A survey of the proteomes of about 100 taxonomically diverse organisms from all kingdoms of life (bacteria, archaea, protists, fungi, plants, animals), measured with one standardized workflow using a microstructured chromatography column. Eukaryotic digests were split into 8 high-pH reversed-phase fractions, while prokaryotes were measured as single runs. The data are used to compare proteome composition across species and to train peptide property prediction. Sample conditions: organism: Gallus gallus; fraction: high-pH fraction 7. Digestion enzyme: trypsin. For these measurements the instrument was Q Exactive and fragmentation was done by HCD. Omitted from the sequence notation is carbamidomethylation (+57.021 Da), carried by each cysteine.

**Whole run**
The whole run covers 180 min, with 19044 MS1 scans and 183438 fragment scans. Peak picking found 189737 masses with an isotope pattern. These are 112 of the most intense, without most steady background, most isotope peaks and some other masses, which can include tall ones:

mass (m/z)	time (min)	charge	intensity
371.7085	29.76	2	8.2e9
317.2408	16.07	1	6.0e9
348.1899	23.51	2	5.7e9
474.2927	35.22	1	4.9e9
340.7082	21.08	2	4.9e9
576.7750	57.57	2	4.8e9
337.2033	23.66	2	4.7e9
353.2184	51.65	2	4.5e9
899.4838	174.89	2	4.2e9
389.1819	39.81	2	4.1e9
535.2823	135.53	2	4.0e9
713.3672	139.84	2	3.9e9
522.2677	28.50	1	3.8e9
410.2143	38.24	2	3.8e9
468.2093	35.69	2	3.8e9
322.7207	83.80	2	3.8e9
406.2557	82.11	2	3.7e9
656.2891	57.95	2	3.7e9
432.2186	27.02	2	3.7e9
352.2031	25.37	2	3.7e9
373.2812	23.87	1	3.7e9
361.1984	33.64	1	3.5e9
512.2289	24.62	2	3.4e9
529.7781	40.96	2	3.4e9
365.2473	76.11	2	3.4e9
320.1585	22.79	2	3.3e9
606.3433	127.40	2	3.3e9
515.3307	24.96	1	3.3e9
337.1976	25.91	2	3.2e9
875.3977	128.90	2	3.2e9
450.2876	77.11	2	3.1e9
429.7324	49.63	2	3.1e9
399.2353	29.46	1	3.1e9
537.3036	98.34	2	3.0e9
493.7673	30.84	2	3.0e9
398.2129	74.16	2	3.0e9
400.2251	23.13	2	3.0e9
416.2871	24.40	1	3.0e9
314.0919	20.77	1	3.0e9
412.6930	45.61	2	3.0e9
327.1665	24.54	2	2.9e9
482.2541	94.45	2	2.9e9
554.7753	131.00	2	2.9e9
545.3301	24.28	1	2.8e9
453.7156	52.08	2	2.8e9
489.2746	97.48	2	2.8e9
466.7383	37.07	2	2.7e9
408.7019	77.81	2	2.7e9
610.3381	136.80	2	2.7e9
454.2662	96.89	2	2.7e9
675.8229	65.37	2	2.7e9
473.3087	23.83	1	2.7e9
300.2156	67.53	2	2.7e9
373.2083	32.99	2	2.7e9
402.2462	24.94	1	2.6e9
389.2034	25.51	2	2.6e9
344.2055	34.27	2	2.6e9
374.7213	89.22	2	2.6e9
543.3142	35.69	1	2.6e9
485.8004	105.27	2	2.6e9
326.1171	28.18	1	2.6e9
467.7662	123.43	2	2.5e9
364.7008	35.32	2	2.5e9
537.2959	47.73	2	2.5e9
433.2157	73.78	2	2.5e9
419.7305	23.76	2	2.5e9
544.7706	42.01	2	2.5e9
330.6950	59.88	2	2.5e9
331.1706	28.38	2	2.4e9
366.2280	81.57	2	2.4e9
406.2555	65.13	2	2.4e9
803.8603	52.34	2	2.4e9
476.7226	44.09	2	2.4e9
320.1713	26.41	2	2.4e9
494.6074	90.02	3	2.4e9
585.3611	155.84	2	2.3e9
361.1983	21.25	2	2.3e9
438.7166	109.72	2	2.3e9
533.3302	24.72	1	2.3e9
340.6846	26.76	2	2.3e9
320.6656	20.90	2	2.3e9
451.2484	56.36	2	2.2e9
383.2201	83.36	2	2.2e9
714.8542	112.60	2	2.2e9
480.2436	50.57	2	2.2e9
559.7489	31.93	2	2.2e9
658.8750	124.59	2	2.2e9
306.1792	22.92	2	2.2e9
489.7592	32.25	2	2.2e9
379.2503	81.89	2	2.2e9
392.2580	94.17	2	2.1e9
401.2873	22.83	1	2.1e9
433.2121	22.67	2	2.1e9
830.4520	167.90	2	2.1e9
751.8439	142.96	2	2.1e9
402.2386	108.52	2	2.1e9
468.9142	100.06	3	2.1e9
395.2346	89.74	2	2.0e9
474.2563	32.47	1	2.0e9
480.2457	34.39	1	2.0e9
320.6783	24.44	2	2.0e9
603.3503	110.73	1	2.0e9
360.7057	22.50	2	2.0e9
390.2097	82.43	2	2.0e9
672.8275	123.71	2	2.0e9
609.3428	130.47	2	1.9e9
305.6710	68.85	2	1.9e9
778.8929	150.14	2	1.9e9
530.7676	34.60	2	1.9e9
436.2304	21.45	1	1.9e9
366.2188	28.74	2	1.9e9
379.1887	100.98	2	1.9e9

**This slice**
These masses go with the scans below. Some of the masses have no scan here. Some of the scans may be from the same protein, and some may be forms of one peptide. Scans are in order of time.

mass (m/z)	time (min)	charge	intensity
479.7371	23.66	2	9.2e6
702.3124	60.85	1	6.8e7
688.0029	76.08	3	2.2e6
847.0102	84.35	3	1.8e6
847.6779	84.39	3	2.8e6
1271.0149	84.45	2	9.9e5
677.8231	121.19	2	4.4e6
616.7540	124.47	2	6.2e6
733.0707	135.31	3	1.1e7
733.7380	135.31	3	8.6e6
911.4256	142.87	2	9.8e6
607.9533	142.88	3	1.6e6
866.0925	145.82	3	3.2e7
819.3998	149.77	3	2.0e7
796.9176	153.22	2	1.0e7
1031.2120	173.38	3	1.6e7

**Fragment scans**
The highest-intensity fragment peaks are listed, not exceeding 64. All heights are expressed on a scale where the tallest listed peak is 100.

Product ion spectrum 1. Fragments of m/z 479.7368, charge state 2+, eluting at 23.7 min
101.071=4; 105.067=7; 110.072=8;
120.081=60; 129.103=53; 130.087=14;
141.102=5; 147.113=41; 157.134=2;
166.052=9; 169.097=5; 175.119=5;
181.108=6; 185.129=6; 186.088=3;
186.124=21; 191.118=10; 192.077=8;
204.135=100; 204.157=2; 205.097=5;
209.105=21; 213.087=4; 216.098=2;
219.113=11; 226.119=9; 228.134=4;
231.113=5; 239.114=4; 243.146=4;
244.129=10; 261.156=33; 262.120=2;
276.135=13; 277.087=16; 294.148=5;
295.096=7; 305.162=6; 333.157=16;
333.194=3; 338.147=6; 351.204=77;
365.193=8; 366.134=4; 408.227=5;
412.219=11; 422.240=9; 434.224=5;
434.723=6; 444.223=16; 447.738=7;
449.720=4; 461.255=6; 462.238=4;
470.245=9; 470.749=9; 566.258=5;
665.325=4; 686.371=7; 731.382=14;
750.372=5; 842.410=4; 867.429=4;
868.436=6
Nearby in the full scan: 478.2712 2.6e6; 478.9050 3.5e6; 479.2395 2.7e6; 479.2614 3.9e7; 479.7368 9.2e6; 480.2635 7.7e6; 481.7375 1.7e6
Candidates:
  AHEVEVM[+15.9949]K (confidence 99%)
Peak identities: 110.072 = H immonium, 129.103 = y1-H2O, 130.087 = y1-NH3, 147.113 = y1, 181.108 = a2, 209.105 = b2, 219.113 = b4 2+, 294.148 = y2, 338.147 = b3, 412.219 = y7-CH4SO 2+, 444.223 = y7 2+, 447.738 = parent-CH4SO 2+, 566.258 = b5, 665.325 = b6, 686.371 = y6-CH4SO, 750.372 = y6

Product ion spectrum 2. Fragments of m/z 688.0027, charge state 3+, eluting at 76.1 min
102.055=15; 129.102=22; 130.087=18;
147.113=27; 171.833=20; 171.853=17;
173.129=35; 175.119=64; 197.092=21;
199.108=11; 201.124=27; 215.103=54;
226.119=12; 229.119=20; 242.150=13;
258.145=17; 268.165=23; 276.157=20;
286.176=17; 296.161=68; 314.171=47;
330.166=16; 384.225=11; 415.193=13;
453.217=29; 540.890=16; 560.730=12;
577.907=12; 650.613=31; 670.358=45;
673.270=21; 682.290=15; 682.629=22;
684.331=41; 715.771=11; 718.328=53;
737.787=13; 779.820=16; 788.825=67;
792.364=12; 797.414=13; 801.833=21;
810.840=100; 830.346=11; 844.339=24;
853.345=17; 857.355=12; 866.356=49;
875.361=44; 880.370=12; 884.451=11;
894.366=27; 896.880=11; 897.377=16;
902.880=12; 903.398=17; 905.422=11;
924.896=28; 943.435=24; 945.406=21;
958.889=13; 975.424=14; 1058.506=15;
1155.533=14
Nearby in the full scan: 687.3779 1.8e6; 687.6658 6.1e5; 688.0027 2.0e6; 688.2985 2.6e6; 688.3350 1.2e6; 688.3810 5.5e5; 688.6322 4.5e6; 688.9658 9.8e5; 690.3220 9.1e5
Candidates:
  PHLHQYEVSSSLGYTSTR (confidence 90%)
Peak identities: 102.055 = E immonium, 175.119 = y1, 453.217 = b7 2+, 684.331 = y6, 797.414 = y7, 884.451 = y8, 905.422 = b7, 1058.506 = y10

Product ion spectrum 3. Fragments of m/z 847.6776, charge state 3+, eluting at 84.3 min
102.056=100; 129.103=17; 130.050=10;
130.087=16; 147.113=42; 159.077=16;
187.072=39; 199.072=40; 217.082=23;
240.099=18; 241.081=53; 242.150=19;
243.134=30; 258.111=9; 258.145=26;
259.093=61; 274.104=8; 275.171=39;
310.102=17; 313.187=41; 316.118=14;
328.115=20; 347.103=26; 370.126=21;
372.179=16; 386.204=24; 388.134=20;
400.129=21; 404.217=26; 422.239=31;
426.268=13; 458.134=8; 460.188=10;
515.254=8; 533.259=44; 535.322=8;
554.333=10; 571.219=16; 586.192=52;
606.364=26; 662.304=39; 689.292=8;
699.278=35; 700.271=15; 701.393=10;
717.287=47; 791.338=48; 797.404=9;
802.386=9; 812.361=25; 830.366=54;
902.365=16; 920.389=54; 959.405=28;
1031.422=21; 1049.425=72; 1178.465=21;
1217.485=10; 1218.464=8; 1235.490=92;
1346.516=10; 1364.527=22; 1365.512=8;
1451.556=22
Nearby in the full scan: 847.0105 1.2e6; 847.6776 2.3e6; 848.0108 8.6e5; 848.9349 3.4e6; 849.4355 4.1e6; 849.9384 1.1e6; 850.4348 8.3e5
Candidates:
  EQCEGLLEESEGEEEEEEEQK picked at isotope +2 (confidence 99%)
Peak identities: 102.056 = a1, 129.103 = y1-H2O, 130.087 = y1-NH3, 147.113 = y1, 159.077 = internal EG-CO, 187.072 = internal EG, 199.072 = internal ES-H2O, 217.082 = internal ES, 240.099 = b2-H2O, 241.081 = b2-NH3, 243.134 = internal LE, 258.111 = b2, 258.145 = y2-NH3, 259.093 = internal EE, 274.104 = internal SEG, 275.171 = y2, 347.103 = internal CEG, 370.126 = internal EEE-H2O, 372.179 = internal LEE, 386.204 = y3-H2O, 388.134 = internal EEE, 400.129 = b3-H2O, 404.217 = y3, 460.188 = internal CEGL, 515.254 = y4-H2O, 533.259 = y4, 586.192 = b5-H2O, 662.304 = y5, 689.292 = a6, 699.278 = b6-H2O, 700.271 = b6-NH3, 717.287 = b6, 791.338 = y6, 812.361 = b7-H2O, 830.366 = b7, 902.365 = y7-H2O, 920.389 = y7, 959.405 = b8, 1031.422 = y8-H2O, 1049.425 = y8, 1178.465 = y9, 1217.485 = y10-H2O, 1218.464 = y10-NH3, 1235.490 = y10, 1346.516 = y11-H2O, 1364.527 = y11, 1451.556 = y12

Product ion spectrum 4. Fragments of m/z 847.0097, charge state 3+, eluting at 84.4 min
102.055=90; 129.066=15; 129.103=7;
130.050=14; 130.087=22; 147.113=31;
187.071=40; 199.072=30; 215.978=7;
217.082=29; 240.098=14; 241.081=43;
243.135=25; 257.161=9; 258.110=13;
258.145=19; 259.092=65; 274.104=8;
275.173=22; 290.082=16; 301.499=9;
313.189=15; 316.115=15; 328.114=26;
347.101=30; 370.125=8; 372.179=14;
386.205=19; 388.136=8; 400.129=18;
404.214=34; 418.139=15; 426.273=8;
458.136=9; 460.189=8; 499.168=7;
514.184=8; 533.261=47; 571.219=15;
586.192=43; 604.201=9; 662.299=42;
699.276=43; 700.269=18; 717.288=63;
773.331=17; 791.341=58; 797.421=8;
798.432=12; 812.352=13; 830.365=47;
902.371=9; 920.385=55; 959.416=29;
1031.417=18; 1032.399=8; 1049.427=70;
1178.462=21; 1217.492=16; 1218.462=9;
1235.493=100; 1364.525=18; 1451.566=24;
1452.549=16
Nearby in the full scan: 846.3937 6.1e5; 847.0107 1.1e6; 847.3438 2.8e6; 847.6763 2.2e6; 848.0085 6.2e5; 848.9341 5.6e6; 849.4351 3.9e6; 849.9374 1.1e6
Candidates:
  EQCEGLLEESEGEEEEEEEQK (confidence 99%)
Peak identities: 102.055 = a1, 129.103 = y1-H2O, 130.087 = y1-NH3, 147.113 = y1, 187.071 = internal EG, 199.072 = internal ES-H2O, 217.082 = internal ES, 240.098 = b2-H2O, 241.081 = b2-NH3, 243.135 = internal LE, 257.161 = y2-H2O, 258.110 = b2, 258.145 = y2-NH3, 259.092 = internal EE, 274.104 = internal SEG, 275.173 = y2, 290.082 = internal CE, 316.115 = internal EGE, 347.101 = internal CEG, 370.125 = internal EEE-H2O, 372.179 = internal LEE, 386.205 = y3-H2O, 388.136 = internal EEE, 400.129 = b3-H2O, 404.214 = y3, 418.139 = b3, 460.189 = internal CEGL, 533.261 = y4, 586.192 = b5-H2O, 604.201 = b5, 662.299 = y5, 699.276 = b6-H2O, 717.288 = b6, 773.331 = y6-H2O, 791.341 = y6, 812.352 = b7-H2O, 830.365 = b7, 902.371 = y7-H2O, 920.385 = y7, 959.416 = b8, 1031.417 = y8-H2O, 1032.399 = y8-NH3, 1049.427 = y8, 1178.462 = y9, 1217.492 = y10-H2O, 1218.462 = y10-NH3, 1235.493 = y10, 1364.525 = y11, 1451.566 = y12

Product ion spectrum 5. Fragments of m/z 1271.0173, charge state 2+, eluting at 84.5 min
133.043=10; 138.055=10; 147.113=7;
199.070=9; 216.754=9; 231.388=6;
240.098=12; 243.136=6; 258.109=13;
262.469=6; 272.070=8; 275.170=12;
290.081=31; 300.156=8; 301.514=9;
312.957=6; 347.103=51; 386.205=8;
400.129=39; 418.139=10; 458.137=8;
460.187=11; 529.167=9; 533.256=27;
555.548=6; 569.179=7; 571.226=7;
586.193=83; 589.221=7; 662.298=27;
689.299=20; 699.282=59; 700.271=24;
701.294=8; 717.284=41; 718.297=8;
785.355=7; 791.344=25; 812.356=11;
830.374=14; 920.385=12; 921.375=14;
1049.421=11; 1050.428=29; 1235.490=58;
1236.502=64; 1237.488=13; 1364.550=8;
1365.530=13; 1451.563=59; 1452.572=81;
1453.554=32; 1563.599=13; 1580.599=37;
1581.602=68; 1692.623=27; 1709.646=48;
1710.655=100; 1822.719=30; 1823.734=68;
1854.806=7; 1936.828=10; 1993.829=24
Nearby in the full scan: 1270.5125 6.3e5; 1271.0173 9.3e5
Candidates:
  EQCEGLLEESEGEEEEEEEQK picked at isotope +2 (confidence 99%)
Peak identities: 133.043 = C(cam) immonium, 147.113 = y1, 240.098 = b2-H2O, 243.136 = internal LE, 258.109 = b2, 272.070 = internal CE-H2O, 275.170 = y2, 290.081 = internal CE, 300.156 = internal EGL, 347.103 = internal CEG, 386.205 = y3-H2O, 400.129 = b3-H2O, 418.139 = b3, 460.187 = internal CEGL, 529.167 = b4-H2O, 533.256 = y4, 586.193 = b5-H2O, 662.298 = y5, 699.282 = b6-H2O, 700.271 = b6-NH3, 717.284 = b6, 791.344 = y6, 812.356 = b7-H2O, 830.374 = b7, 920.385 = y7, 1049.421 = y8, 1050.428 = y8 isotope, 1235.490 = y10, 1236.502 = y10 isotope, 1364.550 = y11, 1451.563 = y12, 1452.572 = y12 isotope, 1563.599 = y13-NH3, 1580.599 = y13, 1581.602 = y13 isotope, 1692.623 = y14-NH3, 1709.646 = y14, 1710.655 = y14 isotope, 1822.719 = y15, 1823.734 = y15 isotope

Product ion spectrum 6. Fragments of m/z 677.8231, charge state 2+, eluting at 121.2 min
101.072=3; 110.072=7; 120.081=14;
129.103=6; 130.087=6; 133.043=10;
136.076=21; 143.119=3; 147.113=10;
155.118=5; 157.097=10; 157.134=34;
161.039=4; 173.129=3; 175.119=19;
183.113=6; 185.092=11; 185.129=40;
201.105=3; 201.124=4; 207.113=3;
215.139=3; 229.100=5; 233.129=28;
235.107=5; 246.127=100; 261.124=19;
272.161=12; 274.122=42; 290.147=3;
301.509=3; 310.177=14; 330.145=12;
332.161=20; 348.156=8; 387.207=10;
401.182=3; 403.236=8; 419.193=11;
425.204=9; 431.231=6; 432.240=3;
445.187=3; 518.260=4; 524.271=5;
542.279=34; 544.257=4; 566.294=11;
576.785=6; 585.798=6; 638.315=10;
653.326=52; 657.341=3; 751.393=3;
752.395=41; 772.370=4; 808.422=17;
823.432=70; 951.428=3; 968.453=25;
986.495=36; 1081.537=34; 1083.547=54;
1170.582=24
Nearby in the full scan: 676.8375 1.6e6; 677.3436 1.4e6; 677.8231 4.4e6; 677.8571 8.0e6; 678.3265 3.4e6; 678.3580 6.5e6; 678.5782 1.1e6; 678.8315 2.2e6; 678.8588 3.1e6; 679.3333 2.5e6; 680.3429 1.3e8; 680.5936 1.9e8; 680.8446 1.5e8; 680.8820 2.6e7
Candidates:
  CILCGINVDYK (confidence 90%)
Peak identities: 129.103 = y1-H2O, 130.087 = y1-NH3, 133.043 = a1, 136.076 = Y immonium, 147.113 = y1, 246.127 = a2, 274.122 = b2, 310.177 = y2, 387.207 = b3, 425.204 = y3, 445.187 = internal CGIN, 524.271 = y4, 638.315 = y5, 751.393 = y6, 808.422 = y7, 951.428 = y8-NH3, 968.453 = y8, 1081.537 = y9
Likely also present: ALSPYAVSYLDR (2+), giving 175.119 = y1, 185.129 = b2, 272.161 = b3, 290.147 = y2, 566.294 = y4, 653.326 = y5, 752.395 = y6, 823.432 = y7, 986.495 = y8, 1083.547 = y9, 1170.582 = y10

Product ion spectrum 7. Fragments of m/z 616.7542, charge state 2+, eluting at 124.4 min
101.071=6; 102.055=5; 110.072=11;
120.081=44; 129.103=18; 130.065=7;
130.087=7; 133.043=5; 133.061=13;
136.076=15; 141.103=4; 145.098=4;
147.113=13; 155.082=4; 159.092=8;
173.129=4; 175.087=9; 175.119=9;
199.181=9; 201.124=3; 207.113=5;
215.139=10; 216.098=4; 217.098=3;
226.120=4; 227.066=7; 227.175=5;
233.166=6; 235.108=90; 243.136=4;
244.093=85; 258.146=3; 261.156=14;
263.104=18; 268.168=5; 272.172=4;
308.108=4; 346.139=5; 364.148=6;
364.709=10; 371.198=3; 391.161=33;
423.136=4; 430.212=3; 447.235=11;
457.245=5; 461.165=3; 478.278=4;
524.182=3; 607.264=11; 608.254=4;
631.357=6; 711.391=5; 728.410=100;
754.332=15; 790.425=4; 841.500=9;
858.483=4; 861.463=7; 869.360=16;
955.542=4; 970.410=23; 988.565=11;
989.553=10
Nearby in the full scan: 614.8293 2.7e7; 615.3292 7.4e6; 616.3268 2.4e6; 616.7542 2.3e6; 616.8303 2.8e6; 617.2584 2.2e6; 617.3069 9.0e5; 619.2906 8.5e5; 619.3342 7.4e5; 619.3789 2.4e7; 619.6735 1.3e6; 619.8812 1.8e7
Candidates:
  DFTDFCWNK (confidence 99%)
Peak identities: 120.081 = F immonium, 129.103 = y1-H2O, 130.087 = y1-NH3, 133.043 = C(cam) immonium, 147.113 = y1, 159.092 = W immonium, 235.108 = a2, 261.156 = y2, 263.104 = b2, 346.139 = b3-H2O, 364.148 = b3, 423.136 = internal DFC, 430.212 = y3-NH3, 447.235 = y3, 461.165 = b4-H2O, 524.182 = internal TDFC, 607.264 = y4, 754.332 = y5, 869.360 = y6, 970.410 = y7

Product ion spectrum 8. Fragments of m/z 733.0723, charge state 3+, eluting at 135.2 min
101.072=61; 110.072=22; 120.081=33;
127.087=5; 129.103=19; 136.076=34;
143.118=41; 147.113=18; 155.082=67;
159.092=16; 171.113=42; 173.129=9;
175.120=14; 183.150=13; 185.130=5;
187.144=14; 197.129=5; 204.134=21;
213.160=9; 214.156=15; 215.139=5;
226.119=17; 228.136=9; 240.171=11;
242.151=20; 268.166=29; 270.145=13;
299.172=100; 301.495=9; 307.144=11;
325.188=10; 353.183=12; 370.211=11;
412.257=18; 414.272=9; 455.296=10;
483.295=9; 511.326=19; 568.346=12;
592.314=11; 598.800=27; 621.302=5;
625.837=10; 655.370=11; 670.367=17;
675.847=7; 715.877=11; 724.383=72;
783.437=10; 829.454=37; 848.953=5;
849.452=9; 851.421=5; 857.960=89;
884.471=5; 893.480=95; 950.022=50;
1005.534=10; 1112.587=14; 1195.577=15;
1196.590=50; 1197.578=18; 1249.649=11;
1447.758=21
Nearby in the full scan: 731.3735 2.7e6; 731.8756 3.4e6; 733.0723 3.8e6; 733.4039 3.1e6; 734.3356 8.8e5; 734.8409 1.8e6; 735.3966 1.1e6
Candidates:
  GLQIAGPLPTHSLEQSGPPIGK (confidence 99%)
Peak identities: 101.072 = Q immonium, 110.072 = H immonium, 127.087 = internal GP-CO, 129.103 = y1-H2O, 143.118 = a2, 147.113 = y1, 155.082 = internal GP, 171.113 = b2, 185.130 = internal IA, 204.134 = y2, 214.156 = internal LQ-CO, 226.119 = internal AGP, 242.151 = internal LQ, 268.166 = internal GPL, 299.172 = b3, 370.211 = internal QIAG, 412.257 = b4, 414.272 = y4, 455.296 = a5, 483.295 = b5, 511.326 = y5, 568.346 = y6, 655.370 = y7, 675.847 = y13 2+, 715.877 = y14-NH3 2+, 724.383 = y14 2+, 783.437 = y8, 829.454 = y16 2+, 848.953 = y17-H2O 2+, 849.452 = y17-NH3 2+, 857.960 = y17 2+, 884.471 = y18-H2O 2+, 893.480 = y18 2+, 950.022 = y19 2+, 1005.534 = y20-NH3 2+, 1112.587 = y11, 1249.649 = y12, 1447.758 = y14

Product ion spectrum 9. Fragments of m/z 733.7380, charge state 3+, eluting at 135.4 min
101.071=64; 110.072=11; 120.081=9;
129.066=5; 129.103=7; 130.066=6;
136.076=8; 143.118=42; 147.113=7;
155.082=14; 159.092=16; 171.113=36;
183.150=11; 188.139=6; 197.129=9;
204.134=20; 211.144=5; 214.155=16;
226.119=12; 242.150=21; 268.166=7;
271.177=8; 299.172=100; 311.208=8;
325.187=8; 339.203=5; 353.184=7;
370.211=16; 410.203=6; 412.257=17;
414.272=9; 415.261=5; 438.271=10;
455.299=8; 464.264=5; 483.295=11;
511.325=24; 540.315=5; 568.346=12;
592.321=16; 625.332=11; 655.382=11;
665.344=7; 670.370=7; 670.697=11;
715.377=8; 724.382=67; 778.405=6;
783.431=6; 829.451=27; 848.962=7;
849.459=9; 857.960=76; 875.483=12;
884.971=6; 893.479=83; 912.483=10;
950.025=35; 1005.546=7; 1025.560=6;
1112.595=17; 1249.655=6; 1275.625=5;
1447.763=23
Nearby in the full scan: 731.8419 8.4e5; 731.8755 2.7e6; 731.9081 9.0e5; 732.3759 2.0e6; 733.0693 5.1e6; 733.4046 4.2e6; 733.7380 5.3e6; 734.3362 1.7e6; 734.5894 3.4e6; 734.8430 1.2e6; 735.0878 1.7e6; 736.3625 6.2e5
Candidates:
  GLQIAGPLPTHSLEQSGPPIGK picked at isotope +2 (confidence 99%)
Peak identities: 101.071 = Q immonium, 110.072 = H immonium, 129.066 = internal AG, 129.103 = y1-H2O, 143.118 = a2, 147.113 = y1, 155.082 = internal GP, 171.113 = b2, 183.150 = internal PL-CO, 204.134 = y2, 211.144 = internal PL, 214.155 = internal LQ-CO, 226.119 = internal AGP, 242.150 = internal LQ, 268.166 = internal GPL, 271.177 = a3, 299.172 = b3, 339.203 = internal IAGP, 370.211 = internal QIAG, 412.257 = b4, 414.272 = y4, 455.299 = a5, 483.295 = b5, 511.325 = y5, 540.315 = b6, 568.346 = y6, 625.332 = y12 2+, 655.382 = y7, 715.377 = y14-H2O 2+, 724.382 = y14 2+, 783.431 = y8, 829.451 = y16 2+, 848.962 = y17-H2O 2+, 849.459 = y17-H2O 2+ isotope, 857.960 = y17 2+, 884.971 = y18-NH3 2+, 893.479 = y18 2+, 912.483 = y9, 950.025 = y19 2+, 1005.546 = y20-NH3 2+, 1025.560 = y10, 1112.595 = y11, 1249.655 = y12, 1447.763 = y14

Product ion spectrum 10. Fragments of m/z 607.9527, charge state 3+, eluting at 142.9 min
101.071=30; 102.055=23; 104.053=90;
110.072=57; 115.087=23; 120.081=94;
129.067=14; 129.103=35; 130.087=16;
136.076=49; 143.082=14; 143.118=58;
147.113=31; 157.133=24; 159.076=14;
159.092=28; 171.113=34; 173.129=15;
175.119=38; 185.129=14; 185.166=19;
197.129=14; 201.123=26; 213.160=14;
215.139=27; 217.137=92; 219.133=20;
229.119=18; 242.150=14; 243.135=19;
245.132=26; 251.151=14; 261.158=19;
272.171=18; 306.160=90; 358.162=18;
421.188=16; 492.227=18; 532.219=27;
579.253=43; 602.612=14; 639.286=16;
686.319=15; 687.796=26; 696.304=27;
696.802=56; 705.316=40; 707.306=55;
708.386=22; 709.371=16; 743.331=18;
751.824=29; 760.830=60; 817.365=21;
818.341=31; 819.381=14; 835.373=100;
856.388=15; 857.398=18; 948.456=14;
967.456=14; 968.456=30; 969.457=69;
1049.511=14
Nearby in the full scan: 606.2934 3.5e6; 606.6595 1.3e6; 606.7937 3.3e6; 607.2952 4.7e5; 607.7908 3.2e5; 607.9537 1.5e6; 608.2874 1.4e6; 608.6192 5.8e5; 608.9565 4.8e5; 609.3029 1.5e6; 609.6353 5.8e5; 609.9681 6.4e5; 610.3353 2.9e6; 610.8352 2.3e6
Candidates:
  GLLEDMNTIQQSADMR (confidence 99%)
Peak identities: 101.071 = Q immonium, 102.055 = E immonium, 104.053 = M immonium, 143.118 = a2, 159.076 = internal SA, 171.113 = b2, 175.119 = y1, 197.129 = internal TI-H2O, 215.139 = internal TI, 242.150 = internal IQ, 243.135 = internal LE, 306.160 = y2, 358.162 = internal LED, 421.188 = y3, 492.227 = y4, 579.253 = y5, 639.286 = y11-NH3 2+, 696.304 = y12-H2O 2+, 696.802 = y12-NH3 2+, 705.316 = y12 2+, 707.306 = y6, 760.830 = y13-H2O 2+, 817.365 = y7-H2O, 818.341 = y7-NH3, 835.373 = y7, 856.388 = b8-H2O, 948.456 = y8, 969.457 = b9-H2O, 1049.511 = y9

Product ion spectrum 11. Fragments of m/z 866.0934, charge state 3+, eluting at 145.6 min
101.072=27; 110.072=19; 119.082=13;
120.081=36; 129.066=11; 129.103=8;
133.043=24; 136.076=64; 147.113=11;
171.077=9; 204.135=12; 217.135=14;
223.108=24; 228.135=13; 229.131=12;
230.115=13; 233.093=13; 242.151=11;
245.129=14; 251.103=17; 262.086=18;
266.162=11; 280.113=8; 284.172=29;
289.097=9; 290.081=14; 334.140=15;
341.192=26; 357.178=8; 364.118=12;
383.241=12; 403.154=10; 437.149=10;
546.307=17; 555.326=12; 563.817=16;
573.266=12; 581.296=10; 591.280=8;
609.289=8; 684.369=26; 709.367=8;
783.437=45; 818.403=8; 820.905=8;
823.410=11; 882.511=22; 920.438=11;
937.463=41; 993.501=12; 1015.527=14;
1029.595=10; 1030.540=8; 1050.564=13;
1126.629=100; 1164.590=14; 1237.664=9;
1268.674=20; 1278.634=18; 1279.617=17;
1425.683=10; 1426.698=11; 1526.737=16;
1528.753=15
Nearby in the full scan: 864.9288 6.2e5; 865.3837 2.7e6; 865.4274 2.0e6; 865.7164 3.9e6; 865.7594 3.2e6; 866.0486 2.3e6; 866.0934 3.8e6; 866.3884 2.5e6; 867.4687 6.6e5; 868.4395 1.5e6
Candidates:
  YSTSGISELQNCQPFVVETLHGK picked at isotope +2 (confidence 99%)
Peak identities: 101.072 = Q immonium, 110.072 = H immonium, 120.081 = F immonium, 129.103 = y1-H2O, 133.043 = C(cam) immonium, 136.076 = Y immonium, 147.113 = y1, 204.135 = y2, 217.135 = internal PF-CO, 223.108 = a2, 233.093 = b2-H2O, 242.151 = internal LQ, 245.129 = internal PF, 251.103 = b2, 289.097 = internal CQ, 334.140 = b3-H2O, 341.192 = y3, 555.326 = y5, 563.817 = y10 2+, 581.296 = a6, 591.280 = b6-H2O, 609.289 = b6, 684.369 = y6, 783.437 = y7, 882.511 = y8, 920.438 = b9-H2O, 993.501 = y17 2+, 1126.629 = y10, 1237.664 = y11-NH3, 1528.753 = y13

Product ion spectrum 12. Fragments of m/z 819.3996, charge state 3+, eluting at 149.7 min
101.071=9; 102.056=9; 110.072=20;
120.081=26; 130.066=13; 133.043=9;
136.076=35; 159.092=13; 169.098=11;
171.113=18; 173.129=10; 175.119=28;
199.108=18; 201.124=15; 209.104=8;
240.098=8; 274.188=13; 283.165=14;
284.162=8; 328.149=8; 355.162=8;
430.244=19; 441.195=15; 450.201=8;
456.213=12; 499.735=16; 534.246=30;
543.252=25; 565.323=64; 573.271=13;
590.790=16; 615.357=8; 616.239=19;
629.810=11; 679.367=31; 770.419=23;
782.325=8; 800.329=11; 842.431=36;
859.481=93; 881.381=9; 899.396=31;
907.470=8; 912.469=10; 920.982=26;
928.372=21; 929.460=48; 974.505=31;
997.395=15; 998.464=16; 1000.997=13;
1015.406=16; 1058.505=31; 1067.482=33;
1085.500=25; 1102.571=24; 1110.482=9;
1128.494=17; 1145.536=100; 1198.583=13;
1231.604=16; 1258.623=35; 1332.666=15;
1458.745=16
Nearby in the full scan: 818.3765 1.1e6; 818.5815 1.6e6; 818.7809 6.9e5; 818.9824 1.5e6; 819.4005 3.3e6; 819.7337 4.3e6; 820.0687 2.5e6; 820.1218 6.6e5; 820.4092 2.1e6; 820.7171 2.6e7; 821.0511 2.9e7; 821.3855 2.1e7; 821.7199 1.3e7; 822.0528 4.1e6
Candidates:
  TPAQWRENSQLDTSPPCLGGNK (confidence 60%)
Peak identities: 101.071 = Q immonium, 102.056 = E immonium, 133.043 = C(cam) immonium, 159.092 = W immonium, 171.113 = a2, 199.108 = b2, 573.271 = y11 2+, 590.790 = b10-H2O 2+, 629.810 = y12 2+, 842.431 = y8, 929.460 = y9, 1085.500 = y19-NH3 2+, 1128.494 = y11-NH3, 1145.536 = y11, 1198.583 = b10, 1258.623 = y12

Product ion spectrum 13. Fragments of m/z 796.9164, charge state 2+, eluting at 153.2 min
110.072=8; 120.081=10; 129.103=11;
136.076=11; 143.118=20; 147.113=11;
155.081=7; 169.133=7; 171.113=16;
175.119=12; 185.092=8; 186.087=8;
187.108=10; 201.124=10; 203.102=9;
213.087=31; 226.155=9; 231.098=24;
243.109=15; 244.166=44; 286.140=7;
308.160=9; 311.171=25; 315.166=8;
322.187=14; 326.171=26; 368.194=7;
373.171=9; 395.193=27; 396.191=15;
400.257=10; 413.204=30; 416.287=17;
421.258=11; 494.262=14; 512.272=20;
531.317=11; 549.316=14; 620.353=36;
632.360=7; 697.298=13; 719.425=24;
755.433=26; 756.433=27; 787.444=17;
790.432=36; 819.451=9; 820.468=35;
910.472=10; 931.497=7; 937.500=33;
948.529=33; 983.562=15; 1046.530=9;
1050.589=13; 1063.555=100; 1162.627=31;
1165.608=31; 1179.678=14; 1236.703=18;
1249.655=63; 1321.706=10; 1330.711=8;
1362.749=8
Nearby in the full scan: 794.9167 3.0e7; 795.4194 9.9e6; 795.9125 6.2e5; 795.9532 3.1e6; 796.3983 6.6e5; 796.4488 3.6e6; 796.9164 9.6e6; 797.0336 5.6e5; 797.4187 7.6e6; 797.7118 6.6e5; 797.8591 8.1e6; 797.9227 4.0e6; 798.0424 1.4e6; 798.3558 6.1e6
Candidates:
  ETISVDQTVAQVFR (confidence 99%)
Peak identities: 120.081 = F immonium, 143.118 = internal VA-CO, 171.113 = internal VA, 175.119 = y1, 187.108 = internal SV, 201.124 = internal IS, 203.102 = a2, 213.087 = b2-H2O, 231.098 = b2, 322.187 = y2, 326.171 = b3-H2O, 413.204 = b4-H2O, 421.258 = y3, 512.272 = b5-H2O, 549.316 = y4, 620.353 = y5, 719.425 = y6, 820.468 = y7, 931.497 = y8-NH3, 948.529 = y8, 1046.530 = y9-NH3, 1063.555 = y9, 1162.627 = y10, 1249.655 = y11, 1362.749 = y12

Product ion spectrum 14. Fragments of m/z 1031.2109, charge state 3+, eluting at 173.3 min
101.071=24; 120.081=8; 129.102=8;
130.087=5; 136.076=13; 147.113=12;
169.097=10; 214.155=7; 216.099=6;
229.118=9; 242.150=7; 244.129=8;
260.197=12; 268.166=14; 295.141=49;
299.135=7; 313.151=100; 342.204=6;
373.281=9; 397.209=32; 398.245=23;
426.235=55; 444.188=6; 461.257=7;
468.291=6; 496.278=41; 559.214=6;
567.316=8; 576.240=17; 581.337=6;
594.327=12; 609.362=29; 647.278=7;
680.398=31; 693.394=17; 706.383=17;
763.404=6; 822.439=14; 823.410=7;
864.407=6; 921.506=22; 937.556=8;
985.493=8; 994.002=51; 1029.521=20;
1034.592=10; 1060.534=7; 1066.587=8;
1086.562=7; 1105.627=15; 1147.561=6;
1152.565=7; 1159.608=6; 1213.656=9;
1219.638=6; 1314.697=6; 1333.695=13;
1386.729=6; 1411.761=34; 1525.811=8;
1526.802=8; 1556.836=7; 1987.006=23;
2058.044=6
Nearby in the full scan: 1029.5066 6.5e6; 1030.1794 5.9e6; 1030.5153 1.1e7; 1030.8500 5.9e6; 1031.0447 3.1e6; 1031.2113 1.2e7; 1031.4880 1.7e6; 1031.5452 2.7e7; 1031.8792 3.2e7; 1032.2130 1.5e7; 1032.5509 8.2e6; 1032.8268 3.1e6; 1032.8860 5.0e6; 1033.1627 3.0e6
Candidates:
  PSQLPAVEVIAPGGSYNPTFEDHQALLLK (confidence 99%)
Peak identities: 101.071 = Q immonium, 120.081 = F immonium, 129.102 = y1-H2O, 130.087 = y1-NH3, 136.076 = Y immonium, 147.113 = y1, 169.097 = internal PA, 214.155 = internal QL-CO, 216.099 = internal SQ, 229.118 = internal VE, 242.150 = internal QL, 260.197 = y2, 268.166 = internal PAV, 295.141 = b3-H2O, 299.135 = internal PGGS, 313.151 = b3, 342.204 = internal EVI, 373.281 = y3, 397.209 = internal PAVE, 426.235 = b4, 496.278 = internal PAVEV, 576.240 = internal PGGSYN, 594.327 = b6, 609.362 = internal PAVEVI, 693.394 = b7, 706.383 = y12 2+, 763.404 = y13 2+, 822.439 = b8, 921.506 = b9, 937.556 = y8, 985.493 = y18-NH3 2+, 994.002 = y18 2+, 1029.521 = y19 2+, 1034.592 = b10, 1066.587 = y9, 1105.627 = b11, 1213.656 = y10, 1314.697 = y11, 1333.695 = y25 2+, 1386.729 = b15-NH3, 1411.761 = y12, 1525.811 = y13, 1526.802 = y13 isotope, 1987.006 = y18, 2058.044 = y19

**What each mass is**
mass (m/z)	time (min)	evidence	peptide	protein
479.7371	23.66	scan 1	AHEVEVM[+15.9949]K	GLTSCR2
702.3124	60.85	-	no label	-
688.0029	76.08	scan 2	PHLHQYEVSSSLGYTSTR	DEPDC5
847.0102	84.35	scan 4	EQCEGLLEESEGEEEEEEEQK	GLTSCR2
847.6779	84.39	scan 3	EQCEGLLEESEGEEEEEEEQK picked at isotope +2	GLTSCR2
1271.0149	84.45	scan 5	EQCEGLLEESEGEEEEEEEQK picked at isotope +2	GLTSCR2
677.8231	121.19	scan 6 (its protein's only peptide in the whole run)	CILCGINVDYK	MRPS18C (rests on one peptide)
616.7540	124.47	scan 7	DFTDFCWNK	DEPDC5
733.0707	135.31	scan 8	GLQIAGPLPTHSLEQSGPPIGK	DEPDC5
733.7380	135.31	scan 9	GLQIAGPLPTHSLEQSGPPIGK picked at isotope +2	DEPDC5
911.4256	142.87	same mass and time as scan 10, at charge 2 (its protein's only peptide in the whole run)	GLLEDMNTIQQSADMR	CENPQ (rests on one peptide)
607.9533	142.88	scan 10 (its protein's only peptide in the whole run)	GLLEDMNTIQQSADMR	CENPQ (rests on one peptide)
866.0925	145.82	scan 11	YSTSGISELQNCQPFVVETLHGK picked at isotope +2	PPAT
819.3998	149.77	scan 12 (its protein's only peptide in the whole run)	TPAQWRENSQLDTSPPCLGGNK (uncertain)	BOLA1, if the peptide is right (rests on one peptide)
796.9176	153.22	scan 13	ETISVDQTVAQVFR	DEPDC5
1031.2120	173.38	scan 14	PSQLPAVEVIAPGGSYNPTFEDHQALLLK	GLTSCR2

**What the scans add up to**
- Scans 1, 3, 4, 5 and 14: 3 peptides of Ribosome biogenesis protein NOP53 (GLTSCR2, A0A8V0Y4X1). These scans cover residues 316-352 and 380-400 of its 563 residues.
- Scans 2, 7, 8, 9 and 13: 4 peptides of GATOR1 complex protein DEPDC5 (DEPDC5, A0A8V1A160). These scans cover residues 65-78, 539-556, 1015-1036 and 1574-1582 of its 1602 residues.